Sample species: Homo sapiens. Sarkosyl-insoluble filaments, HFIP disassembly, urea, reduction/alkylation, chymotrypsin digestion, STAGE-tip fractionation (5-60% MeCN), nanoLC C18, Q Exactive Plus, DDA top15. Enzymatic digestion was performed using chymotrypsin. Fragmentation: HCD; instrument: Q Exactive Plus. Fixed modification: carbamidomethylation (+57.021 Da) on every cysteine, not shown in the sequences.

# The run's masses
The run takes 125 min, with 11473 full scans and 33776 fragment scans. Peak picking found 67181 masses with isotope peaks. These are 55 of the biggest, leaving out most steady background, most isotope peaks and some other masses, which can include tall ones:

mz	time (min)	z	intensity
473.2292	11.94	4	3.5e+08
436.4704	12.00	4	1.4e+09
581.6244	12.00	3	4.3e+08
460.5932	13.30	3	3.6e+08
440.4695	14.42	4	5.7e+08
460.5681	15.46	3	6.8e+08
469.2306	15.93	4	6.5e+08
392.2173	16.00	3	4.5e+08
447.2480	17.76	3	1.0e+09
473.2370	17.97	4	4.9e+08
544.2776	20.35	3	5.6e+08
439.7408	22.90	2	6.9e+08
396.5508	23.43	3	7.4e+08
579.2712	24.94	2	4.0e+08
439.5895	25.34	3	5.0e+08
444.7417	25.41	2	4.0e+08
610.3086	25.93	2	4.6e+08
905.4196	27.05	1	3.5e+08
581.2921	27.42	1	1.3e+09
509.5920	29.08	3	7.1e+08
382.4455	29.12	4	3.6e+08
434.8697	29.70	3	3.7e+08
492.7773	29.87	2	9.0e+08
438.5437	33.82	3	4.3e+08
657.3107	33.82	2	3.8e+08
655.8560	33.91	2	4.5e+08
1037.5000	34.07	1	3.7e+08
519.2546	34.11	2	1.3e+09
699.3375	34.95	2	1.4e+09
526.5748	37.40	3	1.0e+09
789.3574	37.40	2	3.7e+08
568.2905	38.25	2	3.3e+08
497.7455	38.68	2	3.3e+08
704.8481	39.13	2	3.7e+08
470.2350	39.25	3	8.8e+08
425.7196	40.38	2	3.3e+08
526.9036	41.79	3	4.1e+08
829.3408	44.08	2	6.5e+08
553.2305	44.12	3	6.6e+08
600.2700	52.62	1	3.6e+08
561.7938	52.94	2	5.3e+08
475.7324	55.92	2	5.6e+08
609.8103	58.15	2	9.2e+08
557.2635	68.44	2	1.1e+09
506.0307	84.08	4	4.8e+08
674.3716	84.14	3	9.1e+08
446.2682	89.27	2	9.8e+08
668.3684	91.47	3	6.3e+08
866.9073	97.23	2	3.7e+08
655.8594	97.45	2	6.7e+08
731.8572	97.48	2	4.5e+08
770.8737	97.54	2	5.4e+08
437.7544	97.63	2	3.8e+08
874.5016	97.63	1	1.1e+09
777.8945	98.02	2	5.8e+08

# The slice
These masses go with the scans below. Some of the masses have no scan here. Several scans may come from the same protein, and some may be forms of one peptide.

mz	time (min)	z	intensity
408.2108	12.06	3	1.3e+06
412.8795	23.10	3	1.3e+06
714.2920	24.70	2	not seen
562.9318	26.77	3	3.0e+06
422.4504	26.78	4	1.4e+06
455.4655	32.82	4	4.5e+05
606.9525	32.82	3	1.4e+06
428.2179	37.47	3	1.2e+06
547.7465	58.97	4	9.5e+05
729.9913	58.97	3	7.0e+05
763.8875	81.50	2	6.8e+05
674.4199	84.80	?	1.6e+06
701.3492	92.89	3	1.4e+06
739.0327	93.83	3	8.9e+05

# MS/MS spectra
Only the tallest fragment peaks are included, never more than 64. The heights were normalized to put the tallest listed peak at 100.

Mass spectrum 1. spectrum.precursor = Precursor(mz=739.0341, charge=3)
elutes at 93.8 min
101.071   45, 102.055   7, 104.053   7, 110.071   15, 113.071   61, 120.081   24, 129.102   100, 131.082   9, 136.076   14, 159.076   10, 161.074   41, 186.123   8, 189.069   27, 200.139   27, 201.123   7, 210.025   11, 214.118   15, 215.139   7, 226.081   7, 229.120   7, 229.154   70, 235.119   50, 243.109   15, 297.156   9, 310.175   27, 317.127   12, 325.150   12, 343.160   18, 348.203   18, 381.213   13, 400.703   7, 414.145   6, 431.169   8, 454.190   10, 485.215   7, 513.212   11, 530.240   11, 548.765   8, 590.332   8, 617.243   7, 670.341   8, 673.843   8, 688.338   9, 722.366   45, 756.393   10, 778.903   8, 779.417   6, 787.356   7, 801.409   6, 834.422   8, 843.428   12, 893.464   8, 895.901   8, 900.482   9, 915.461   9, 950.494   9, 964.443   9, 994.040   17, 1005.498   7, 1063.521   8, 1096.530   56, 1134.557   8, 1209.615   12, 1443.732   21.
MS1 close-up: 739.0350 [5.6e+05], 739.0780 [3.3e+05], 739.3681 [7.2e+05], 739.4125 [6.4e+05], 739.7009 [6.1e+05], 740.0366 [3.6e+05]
Matched peaks: 310.175 = y2 +KY | 381.213 = y3 +A | 756.393 = y6 +FEV | 1096.530 = y9 +PQD | 548.765 = y9++ | 1209.615 = y10 +L | 673.843 = y11++ +H | 1443.732 = y12 +P | 722.366 = y12++ | 778.903 = y13++ +I | 843.428 = y14++ +E | 189.069 = b2 +GM | 317.127 = b3 +Q | 431.169 = b4 +N | 530.240 = b5 +V | 834.422 = y14-H2O++ | 1005.498 = y17-NH3++ | 414.145 = b4-NH3 | 513.212 = b5-NH3 | 161.074 = a2 | 325.150 = NVE-H2O internal | 343.160 = NVE internal | 348.203 = IPH internal | 688.338 = PHLPQD internal | 101.071 = Imm-Q | 102.055 = Imm-E | 104.053 = Imm-M | 110.071 = Imm-H | 120.081 = Imm-F | 136.076 = Imm-Y
Peptide: GMQNVEIPHLPQDFEVAKY (very high)
Protein: Protein mono-ADP-ribosyltransferase PARP4 (PARP4, Q9UKK3)

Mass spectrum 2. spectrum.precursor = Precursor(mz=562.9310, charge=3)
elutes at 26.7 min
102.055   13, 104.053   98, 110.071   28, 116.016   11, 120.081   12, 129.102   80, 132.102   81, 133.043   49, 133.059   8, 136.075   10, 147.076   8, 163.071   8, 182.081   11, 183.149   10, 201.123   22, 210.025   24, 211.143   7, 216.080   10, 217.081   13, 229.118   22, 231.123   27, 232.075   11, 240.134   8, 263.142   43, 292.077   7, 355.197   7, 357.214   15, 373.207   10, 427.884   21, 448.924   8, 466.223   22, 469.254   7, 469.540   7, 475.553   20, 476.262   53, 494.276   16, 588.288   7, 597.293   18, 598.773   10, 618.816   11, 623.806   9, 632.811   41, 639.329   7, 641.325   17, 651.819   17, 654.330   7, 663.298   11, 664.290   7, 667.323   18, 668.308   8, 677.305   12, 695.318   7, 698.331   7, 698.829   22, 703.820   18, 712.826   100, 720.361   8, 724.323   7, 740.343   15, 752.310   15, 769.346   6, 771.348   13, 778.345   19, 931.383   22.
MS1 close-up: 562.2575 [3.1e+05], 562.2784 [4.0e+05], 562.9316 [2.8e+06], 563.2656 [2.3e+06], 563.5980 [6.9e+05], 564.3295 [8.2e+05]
Matched peaks: 132.102 = y1 +L | 263.142 = y2 +M | 229.118 = b2 +VE | 357.214 = b3 +K | 494.276 = b4 +H | 720.361 = b6 +PE | 597.293 = b10++ | 632.811 = b11++ +A | 712.826 = b12++ +C | 778.345 = b13++ +M | 476.262 = b4-H2O | 588.288 = b10-H2O++ | 623.806 = b11-H2O++ | 703.820 = b12-H2O++ | 769.346 = b13-H2O++ | 201.123 = a2 | 217.081 = ES internal | 232.075 = AC internal | 292.077 = CM internal | 355.197 = PEK internal | 102.055 = Imm-E | 104.053 = Imm-M | 110.071 = Imm-H | 133.043 = Imm-C(cam)
Peptide: VEKHPEKESEACML (very high)
Protein: Protein mono-ADP-ribosyltransferase PARP4 (PARP4, Q9UKK3)

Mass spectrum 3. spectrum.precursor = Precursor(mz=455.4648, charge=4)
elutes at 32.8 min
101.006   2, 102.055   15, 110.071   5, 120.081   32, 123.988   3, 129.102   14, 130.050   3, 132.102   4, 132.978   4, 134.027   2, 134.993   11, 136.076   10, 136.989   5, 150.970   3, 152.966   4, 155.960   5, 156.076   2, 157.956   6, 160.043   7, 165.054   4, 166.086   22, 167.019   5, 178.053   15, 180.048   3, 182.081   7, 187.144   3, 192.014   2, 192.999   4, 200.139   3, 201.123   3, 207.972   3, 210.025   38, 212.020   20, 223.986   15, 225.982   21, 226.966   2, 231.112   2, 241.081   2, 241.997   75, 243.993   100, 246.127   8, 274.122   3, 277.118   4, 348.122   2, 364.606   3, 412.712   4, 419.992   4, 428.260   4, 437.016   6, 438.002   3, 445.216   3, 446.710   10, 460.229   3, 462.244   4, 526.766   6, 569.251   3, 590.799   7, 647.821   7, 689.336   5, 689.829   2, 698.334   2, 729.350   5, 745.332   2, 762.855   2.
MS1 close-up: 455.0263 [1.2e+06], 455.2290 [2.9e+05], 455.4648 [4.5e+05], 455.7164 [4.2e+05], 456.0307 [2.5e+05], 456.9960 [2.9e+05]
Matched peaks: 166.086 = y1 +F | 412.712 = b6++ | 462.244 = b7++ +V | 526.766 = b8++ +E | 590.799 = b9++ +Q | 647.821 = b10++ +N | 698.334 = b11++ +T | 762.855 = b12++ +E | 277.118 = y2-H2O | 689.336 = b11-H2O++ | 689.829 = b11-NH3++ | 102.055 = Imm-E | 110.071 = Imm-H | 120.081 = Imm-F
Peptide: RCKIEHVEQNTEEF (very high)
Protein: Protein mono-ADP-ribosyltransferase PARP4 (PARP4, Q9UKK3)

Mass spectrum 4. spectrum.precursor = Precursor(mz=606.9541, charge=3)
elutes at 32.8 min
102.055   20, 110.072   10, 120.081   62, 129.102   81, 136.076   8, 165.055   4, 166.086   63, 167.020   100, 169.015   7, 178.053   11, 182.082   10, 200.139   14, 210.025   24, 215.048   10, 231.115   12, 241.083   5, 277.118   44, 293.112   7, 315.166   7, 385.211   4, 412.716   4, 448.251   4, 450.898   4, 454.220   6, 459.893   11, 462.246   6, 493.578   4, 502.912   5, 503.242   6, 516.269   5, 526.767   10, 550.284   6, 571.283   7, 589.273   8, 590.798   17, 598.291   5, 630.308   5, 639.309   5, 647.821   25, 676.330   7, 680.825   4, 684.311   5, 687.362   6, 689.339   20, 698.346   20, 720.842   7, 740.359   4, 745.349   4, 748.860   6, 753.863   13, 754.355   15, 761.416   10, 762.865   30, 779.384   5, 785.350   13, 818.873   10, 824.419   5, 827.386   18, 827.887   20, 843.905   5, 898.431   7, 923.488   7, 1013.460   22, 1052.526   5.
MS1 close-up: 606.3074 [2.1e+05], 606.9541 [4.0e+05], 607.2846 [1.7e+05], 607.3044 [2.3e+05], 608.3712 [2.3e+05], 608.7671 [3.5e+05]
Same neutral mass as scan 3, at another charge and at about the same time. Shared peaks include that scan's b6++, b7++, b8++, b9++, b10++, b11++, b12++ and y1.
Matched peaks: 166.086 = y1 +F | 687.362 = b5 | 824.419 = b6 +H | 412.716 = b6++ | 923.488 = b7 +V | 462.246 = b7++ | 1052.526 = b8 +E | 526.767 = b8++ | 590.798 = b9++ +Q | 647.821 = b10++ +N | 698.346 = b11++ +T | 762.865 = b12++ +E | 827.386 = b13++ +E | 277.118 = y2-H2O | 639.309 = b10-NH3++ | 689.339 = b11-H2O++ | 753.863 = b12-H2O++ | 754.355 = b12-NH3++ | 818.873 = b13-NH3++ | 102.055 = Imm-E | 110.072 = Imm-H | 120.081 = Imm-F | 827.887 = b13++ isotope
Peptide: RCKIEHVEQNTEEF (very high)
Protein: Protein mono-ADP-ribosyltransferase PARP4 (PARP4, Q9UKK3)
Likely co-fragmented peptide: AKDLTKTCEF, 2+, precursor 606.80. Ions: 200.139 = b2 | 315.166 = b3 | 785.350 = y6 | 898.431 = y7 | 1013.460 = y8

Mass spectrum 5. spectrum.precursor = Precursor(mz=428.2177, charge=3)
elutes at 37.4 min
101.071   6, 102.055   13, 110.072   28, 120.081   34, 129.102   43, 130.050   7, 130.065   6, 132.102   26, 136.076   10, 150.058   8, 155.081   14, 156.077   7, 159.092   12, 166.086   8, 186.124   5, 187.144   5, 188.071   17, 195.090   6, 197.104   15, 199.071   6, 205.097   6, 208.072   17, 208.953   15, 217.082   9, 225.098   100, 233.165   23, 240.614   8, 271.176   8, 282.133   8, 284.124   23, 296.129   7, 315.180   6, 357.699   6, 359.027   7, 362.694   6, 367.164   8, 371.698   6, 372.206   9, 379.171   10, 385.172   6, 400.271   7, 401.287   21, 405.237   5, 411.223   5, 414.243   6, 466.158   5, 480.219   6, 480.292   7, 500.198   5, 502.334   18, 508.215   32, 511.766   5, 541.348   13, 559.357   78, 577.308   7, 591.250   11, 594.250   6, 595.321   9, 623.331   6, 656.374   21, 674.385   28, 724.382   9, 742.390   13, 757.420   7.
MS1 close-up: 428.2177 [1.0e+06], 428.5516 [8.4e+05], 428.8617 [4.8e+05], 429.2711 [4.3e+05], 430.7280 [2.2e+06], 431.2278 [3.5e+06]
Matched peaks: 132.102 = y1 +L | 401.287 = y3 +RL | 502.334 = y4 +T | 559.357 = y5 +G | 674.385 = y6 +D | 225.098 = b2 +SH | 379.171 = b4 +PG | 508.215 = b5 +E | 541.348 = y5-H2O | 271.176 = y5-H2O++ | 656.374 = y6-H2O | 757.420 = y7-H2O | 591.250 = b6-H2O | 296.129 = b6-H2O++ | 197.104 = a2 | 480.219 = a5 | 155.081 = PG internal | 199.071 = TD-H2O internal | 217.082 = TD internal | 284.124 = PGE internal | 315.180 = GTR internal | 385.172 = PGET internal | 500.198 = PGETD internal | 102.055 = Imm-E | 110.072 = Imm-H
Peptide: SHPGETDGTRLL (very high)
Protein: Protein mono-ADP-ribosyltransferase PARP4 (PARP4, Q9UKK3)

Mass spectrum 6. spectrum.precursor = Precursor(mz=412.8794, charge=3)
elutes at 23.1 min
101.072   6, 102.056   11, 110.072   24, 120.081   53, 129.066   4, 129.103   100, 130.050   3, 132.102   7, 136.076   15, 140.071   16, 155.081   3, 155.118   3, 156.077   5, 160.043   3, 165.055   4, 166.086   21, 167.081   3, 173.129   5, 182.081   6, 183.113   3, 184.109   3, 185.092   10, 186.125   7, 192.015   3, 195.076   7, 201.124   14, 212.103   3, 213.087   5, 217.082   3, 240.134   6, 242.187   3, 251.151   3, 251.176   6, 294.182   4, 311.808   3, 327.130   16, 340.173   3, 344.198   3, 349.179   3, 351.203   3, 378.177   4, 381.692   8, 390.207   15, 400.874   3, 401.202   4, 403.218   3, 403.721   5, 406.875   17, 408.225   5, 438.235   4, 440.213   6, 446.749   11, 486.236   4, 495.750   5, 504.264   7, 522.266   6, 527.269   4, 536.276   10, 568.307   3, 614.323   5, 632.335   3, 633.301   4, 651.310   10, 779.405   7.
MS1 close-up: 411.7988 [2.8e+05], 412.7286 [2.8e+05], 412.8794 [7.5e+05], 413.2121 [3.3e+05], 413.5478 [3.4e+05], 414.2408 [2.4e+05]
Matched peaks: 166.086 = y1 +F | 294.182 = y2 +K | 351.203 = y3 +G | 408.225 = y4 +G | 522.266 = y5 +N | 651.310 = y6 +E | 779.405 = y7 +K | 390.207 = y7++ | 446.749 = y8++ +I | 504.264 = y9++ +D | 536.276 = b10++ | 633.301 = y6-H2O | 381.692 = y7-NH3++ | 438.235 = y8-NH3++ | 495.750 = y9-NH3++ | 212.103 = b2-H2O | 213.087 = b2-NH3 | 327.130 = b3-H2O | 440.213 = b4-H2O | 568.307 = b5-H2O | 349.179 = b6-H2O++ | 527.269 = b10-H2O++ | 101.072 = a1 | 406.875 = precursor-H2O+++ | 186.125 = GK internal | 217.082 = TD internal | 242.187 = IK internal | 102.056 = Imm-E | 120.081 = Imm-F
Peptide: QTDIKENGGKF (very high)
Protein: Protein mono-ADP-ribosyltransferase PARP4 (PARP4, Q9UKK3)

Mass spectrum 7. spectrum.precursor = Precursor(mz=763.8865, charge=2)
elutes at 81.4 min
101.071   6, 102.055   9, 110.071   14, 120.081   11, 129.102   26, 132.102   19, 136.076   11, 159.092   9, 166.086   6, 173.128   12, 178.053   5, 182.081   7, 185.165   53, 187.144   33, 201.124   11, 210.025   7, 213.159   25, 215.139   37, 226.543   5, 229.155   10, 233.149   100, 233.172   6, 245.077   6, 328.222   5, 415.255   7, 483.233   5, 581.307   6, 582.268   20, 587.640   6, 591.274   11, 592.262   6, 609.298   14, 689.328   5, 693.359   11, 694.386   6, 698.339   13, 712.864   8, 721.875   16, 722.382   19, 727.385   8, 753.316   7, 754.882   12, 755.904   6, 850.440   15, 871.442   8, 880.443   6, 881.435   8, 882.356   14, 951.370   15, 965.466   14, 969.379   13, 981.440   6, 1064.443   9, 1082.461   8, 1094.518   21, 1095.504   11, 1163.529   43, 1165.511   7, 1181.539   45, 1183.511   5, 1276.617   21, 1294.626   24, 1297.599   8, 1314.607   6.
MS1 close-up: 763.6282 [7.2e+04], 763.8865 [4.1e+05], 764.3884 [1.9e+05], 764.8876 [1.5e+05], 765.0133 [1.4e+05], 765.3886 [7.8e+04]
Matched peaks: 132.102 = y1 +L | 233.149 = y2 +T | 1314.607 = y12 | 213.159 = b2 +LV | 609.298 = b6 | 722.382 = b7 +L | 850.440 = b8 +Q | 965.466 = b9 +D | 483.233 = b9++ | 1094.518 = b10 +E | 1181.539 = b11 +S | 591.274 = b11++ | 1294.626 = b12 +L | 698.339 = b13++ +T | 215.139 = y2-H2O | 328.222 = y3-H2O | 415.255 = y4-H2O | 1297.599 = y12-NH3 | 1163.529 = b11-H2O | 582.268 = b11-H2O++ | 1276.617 = b12-H2O | 689.328 = b13-H2O++ | 185.165 = a2 | 581.307 = a6 | 694.386 = a7 | 754.882 = precursor-H2O++ | 173.128 = SL-CO internal | 201.124 = SL internal | 245.077 = DE internal | 101.071 = Imm-Q | 102.055 = Imm-E | 110.071 = Imm-H
Peptide: LVSDGHLQDESLTL (very high)
Protein: Protein mono-ADP-ribosyltransferase PARP4 (PARP4, Q9UKK3)

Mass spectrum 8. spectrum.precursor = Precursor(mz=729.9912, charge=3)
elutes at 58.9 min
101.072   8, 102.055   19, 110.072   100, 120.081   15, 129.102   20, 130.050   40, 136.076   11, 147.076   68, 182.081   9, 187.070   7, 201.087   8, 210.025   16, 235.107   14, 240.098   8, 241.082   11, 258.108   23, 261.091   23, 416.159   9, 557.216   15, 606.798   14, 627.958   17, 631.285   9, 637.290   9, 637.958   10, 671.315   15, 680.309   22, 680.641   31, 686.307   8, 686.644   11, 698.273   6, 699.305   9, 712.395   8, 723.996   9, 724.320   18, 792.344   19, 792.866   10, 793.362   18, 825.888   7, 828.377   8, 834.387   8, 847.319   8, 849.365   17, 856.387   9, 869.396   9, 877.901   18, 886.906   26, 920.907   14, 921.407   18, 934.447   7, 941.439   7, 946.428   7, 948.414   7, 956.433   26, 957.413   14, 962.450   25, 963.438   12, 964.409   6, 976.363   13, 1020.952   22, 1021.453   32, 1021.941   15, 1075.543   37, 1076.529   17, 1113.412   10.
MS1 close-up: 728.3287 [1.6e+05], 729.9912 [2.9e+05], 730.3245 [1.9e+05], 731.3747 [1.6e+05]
Matched peaks: 416.159 = y3 +HEM | 847.319 = y7 | 976.363 = y8 +E | 1113.412 = y9 +H | 557.216 = y9++ | 792.344 = b6 | 849.365 = b7 +G | 962.450 = b8 +I | 1075.543 = b9 +L | 606.798 = b10++ +H | 671.315 = b11++ +E | 792.866 = b13++ +NE | 886.906 = b15++ +TS | 261.091 = y2-H2O | 834.387 = b14-H2O++ | 877.901 = b15-H2O++ | 946.428 = b16-H2O++ | 723.996 = precursor-H2O+++ | 724.320 = precursor-NH3+++ | 102.055 = Imm-E | 110.072 = Imm-H | 136.076 = Imm-Y | 793.362 = b13++ isotope
Peptide: IRDYEDGILHENETSHEM (high)
Protein: Protein mono-ADP-ribosyltransferase PARP4 (PARP4, Q9UKK3)

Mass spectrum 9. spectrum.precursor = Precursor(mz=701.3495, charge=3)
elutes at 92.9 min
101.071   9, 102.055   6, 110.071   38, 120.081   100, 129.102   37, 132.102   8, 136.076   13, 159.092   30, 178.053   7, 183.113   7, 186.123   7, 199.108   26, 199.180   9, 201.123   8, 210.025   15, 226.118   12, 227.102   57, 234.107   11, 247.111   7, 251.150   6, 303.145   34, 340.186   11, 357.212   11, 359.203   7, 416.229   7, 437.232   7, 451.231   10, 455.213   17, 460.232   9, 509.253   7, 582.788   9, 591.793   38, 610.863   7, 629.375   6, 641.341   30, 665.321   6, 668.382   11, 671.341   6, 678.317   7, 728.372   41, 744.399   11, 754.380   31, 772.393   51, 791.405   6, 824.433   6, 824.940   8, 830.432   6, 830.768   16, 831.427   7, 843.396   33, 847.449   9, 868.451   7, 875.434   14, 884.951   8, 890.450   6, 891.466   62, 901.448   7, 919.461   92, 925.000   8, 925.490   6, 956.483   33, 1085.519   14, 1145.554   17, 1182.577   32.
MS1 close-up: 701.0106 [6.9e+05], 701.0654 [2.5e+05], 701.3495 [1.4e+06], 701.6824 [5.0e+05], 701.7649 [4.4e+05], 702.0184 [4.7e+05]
Matched peaks: 303.145 = y2 +HF | 416.229 = y3 +L | 641.341 = y5 +PQ | 728.372 = y6 +S | 843.396 = y7 +D | 956.483 = y8 +L | 1085.519 = y9 +E | 1182.577 = y10 +P | 591.793 = y10++ | 665.321 = y11++ +F | 359.203 = b3 +TTR | 671.341 = b7 | 772.393 = b8 +T | 919.461 = b9 +F | 460.232 = b9++ | 1145.554 = b11 +PE | 582.788 = y10-H2O++ | 754.380 = b8-H2O | 901.448 = b9-H2O | 451.231 = b9-H2O++ | 744.399 = a8 | 891.466 = a9 | 199.108 = PE-CO internal | 226.118 = PQ internal | 227.102 = PE internal | 251.150 = LH internal | 340.186 = PEL internal | 455.213 = PELD internal | 101.071 = Imm-Q | 102.055 = Imm-E | 110.071 = Imm-H | 120.081 = Imm-F
Peptide: TTRPSAGTFPELDSPQLHF as its M+1 isotope (very high)
Protein: Protein mono-ADP-ribosyltransferase PARP4 (PARP4, Q9UKK3)

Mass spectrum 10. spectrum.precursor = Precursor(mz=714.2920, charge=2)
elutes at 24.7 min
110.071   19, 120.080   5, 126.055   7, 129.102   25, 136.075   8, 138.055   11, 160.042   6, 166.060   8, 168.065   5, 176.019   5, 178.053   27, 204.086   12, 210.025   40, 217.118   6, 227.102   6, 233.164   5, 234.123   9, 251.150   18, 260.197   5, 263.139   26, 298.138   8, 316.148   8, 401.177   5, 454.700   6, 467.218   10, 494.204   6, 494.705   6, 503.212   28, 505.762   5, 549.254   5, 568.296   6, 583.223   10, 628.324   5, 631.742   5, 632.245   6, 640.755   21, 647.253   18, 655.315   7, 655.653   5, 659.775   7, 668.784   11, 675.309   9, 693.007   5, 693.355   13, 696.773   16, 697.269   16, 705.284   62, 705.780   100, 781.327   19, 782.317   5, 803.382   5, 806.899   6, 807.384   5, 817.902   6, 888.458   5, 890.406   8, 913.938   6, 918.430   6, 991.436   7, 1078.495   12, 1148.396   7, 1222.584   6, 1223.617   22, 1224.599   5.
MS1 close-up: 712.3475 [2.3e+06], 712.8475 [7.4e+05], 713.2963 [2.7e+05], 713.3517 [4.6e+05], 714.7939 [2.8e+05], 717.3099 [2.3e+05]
Matched peaks: 263.139 = y2 +PF | 781.327 = y6 | 647.253 = b5 | 890.406 = b7 +SR | 503.212 = b8++ +D | 583.223 = b9++ +C | 631.742 = b10++ +P | 494.204 = b8-H2O++ | 494.705 = b8-NH3++ | 705.284 = precursor-H2O++ | 705.780 = precursor-NH3++ | 120.080 = Imm-F | 632.245 = b10++ isotope
Peptide: QCSRDSRDCPF (low)
Protein: Protein mono-ADP-ribosyltransferase PARP4 (PARP4, Q9UKK3), if the peptide is right

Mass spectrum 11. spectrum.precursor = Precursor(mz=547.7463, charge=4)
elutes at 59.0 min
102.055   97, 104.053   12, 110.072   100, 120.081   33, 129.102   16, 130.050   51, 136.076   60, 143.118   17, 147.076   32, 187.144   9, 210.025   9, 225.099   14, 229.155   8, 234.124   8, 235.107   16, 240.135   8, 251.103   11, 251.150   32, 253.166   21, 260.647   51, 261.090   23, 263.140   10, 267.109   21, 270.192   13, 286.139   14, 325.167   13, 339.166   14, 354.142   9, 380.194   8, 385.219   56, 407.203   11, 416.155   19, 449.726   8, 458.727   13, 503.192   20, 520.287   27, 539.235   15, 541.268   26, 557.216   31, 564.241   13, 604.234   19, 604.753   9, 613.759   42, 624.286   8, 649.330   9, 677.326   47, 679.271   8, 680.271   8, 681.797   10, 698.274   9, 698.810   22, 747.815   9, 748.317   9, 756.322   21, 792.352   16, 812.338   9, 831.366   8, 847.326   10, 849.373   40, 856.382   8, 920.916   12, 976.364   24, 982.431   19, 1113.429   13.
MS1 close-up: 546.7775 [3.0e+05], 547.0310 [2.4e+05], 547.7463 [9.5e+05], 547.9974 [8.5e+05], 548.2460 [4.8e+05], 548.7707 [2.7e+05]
The same neutral mass as scan 8, in a different charge state and at about the same time. Recurring here: scan 8's b6, b7, y3, y7, y8, y9 and y9++.
Matched peaks: 416.155 = y3 +HEM | 503.192 = y4 +S | 604.234 = y5 +T | 847.326 = y7 +NE | 976.364 = y8 +E | 1113.429 = y9 +H | 557.216 = y9++ | 613.759 = y10++ +L | 698.810 = y12++ +GI | 756.322 = y13++ +D | 270.192 = b2 +IR | 385.219 = b3 +D | 677.326 = b5 +YE | 339.166 = b5++ | 792.352 = b6 +D | 849.373 = b7 +G | 261.090 = y2-H2O | 604.753 = y10-H2O++ | 747.815 = y13-NH3++ | 812.338 = y14-NH3++ | 253.166 = b2-NH3 | 831.366 = b7-H2O | 649.330 = a5 | 225.099 = SH internal | 251.150 = LH internal | 267.109 = HE internal | 286.139 = DGI internal | 354.142 = SHE internal | 380.194 = LHE internal | 564.241 = RDYE internal | 102.055 = Imm-E | 104.053 = Imm-M | 110.072 = Imm-H | 136.076 = Imm-Y | 748.317 = y13-NH3++ isotope
Peptide: IRDYEDGILHENETSHEM (very high)
Protein: Protein mono-ADP-ribosyltransferase PARP4 (PARP4, Q9UKK3)

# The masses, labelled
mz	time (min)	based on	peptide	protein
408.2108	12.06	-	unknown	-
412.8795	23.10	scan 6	QTDIKENGGKF	PARP4
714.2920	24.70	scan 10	QCSRDSRDCPF (uncertain)	PARP4, if the peptide is right
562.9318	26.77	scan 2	VEKHPEKESEACML	PARP4
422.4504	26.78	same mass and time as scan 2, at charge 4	VEKHPEKESEACML	PARP4
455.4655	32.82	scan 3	RCKIEHVEQNTEEF	PARP4
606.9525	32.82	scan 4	RCKIEHVEQNTEEF	PARP4
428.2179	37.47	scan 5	SHPGETDGTRLL	PARP4
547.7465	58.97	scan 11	IRDYEDGILHENETSHEM	PARP4
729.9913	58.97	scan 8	IRDYEDGILHENETSHEM	PARP4
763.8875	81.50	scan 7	LVSDGHLQDESLTL	PARP4
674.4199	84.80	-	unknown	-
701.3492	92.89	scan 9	TTRPSAGTFPELDSPQLHF as its M+1 isotope	PARP4
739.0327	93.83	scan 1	GMQNVEIPHLPQDFEVAKY	PARP4

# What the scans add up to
- Scans 1, 2, 3, 4, 5, 6, 7, 8, 9 and 11: 8 peptides of Protein mono-ADP-ribosyltransferase PARP4 (PARP4, Q9UKK3). These scans cover residues 27-37, 136-154, 379-392, 489-500, 845-858, 974-987, 1133-1150 and 1421-1439 of its 1724 residues. Scan 10 may belong here too.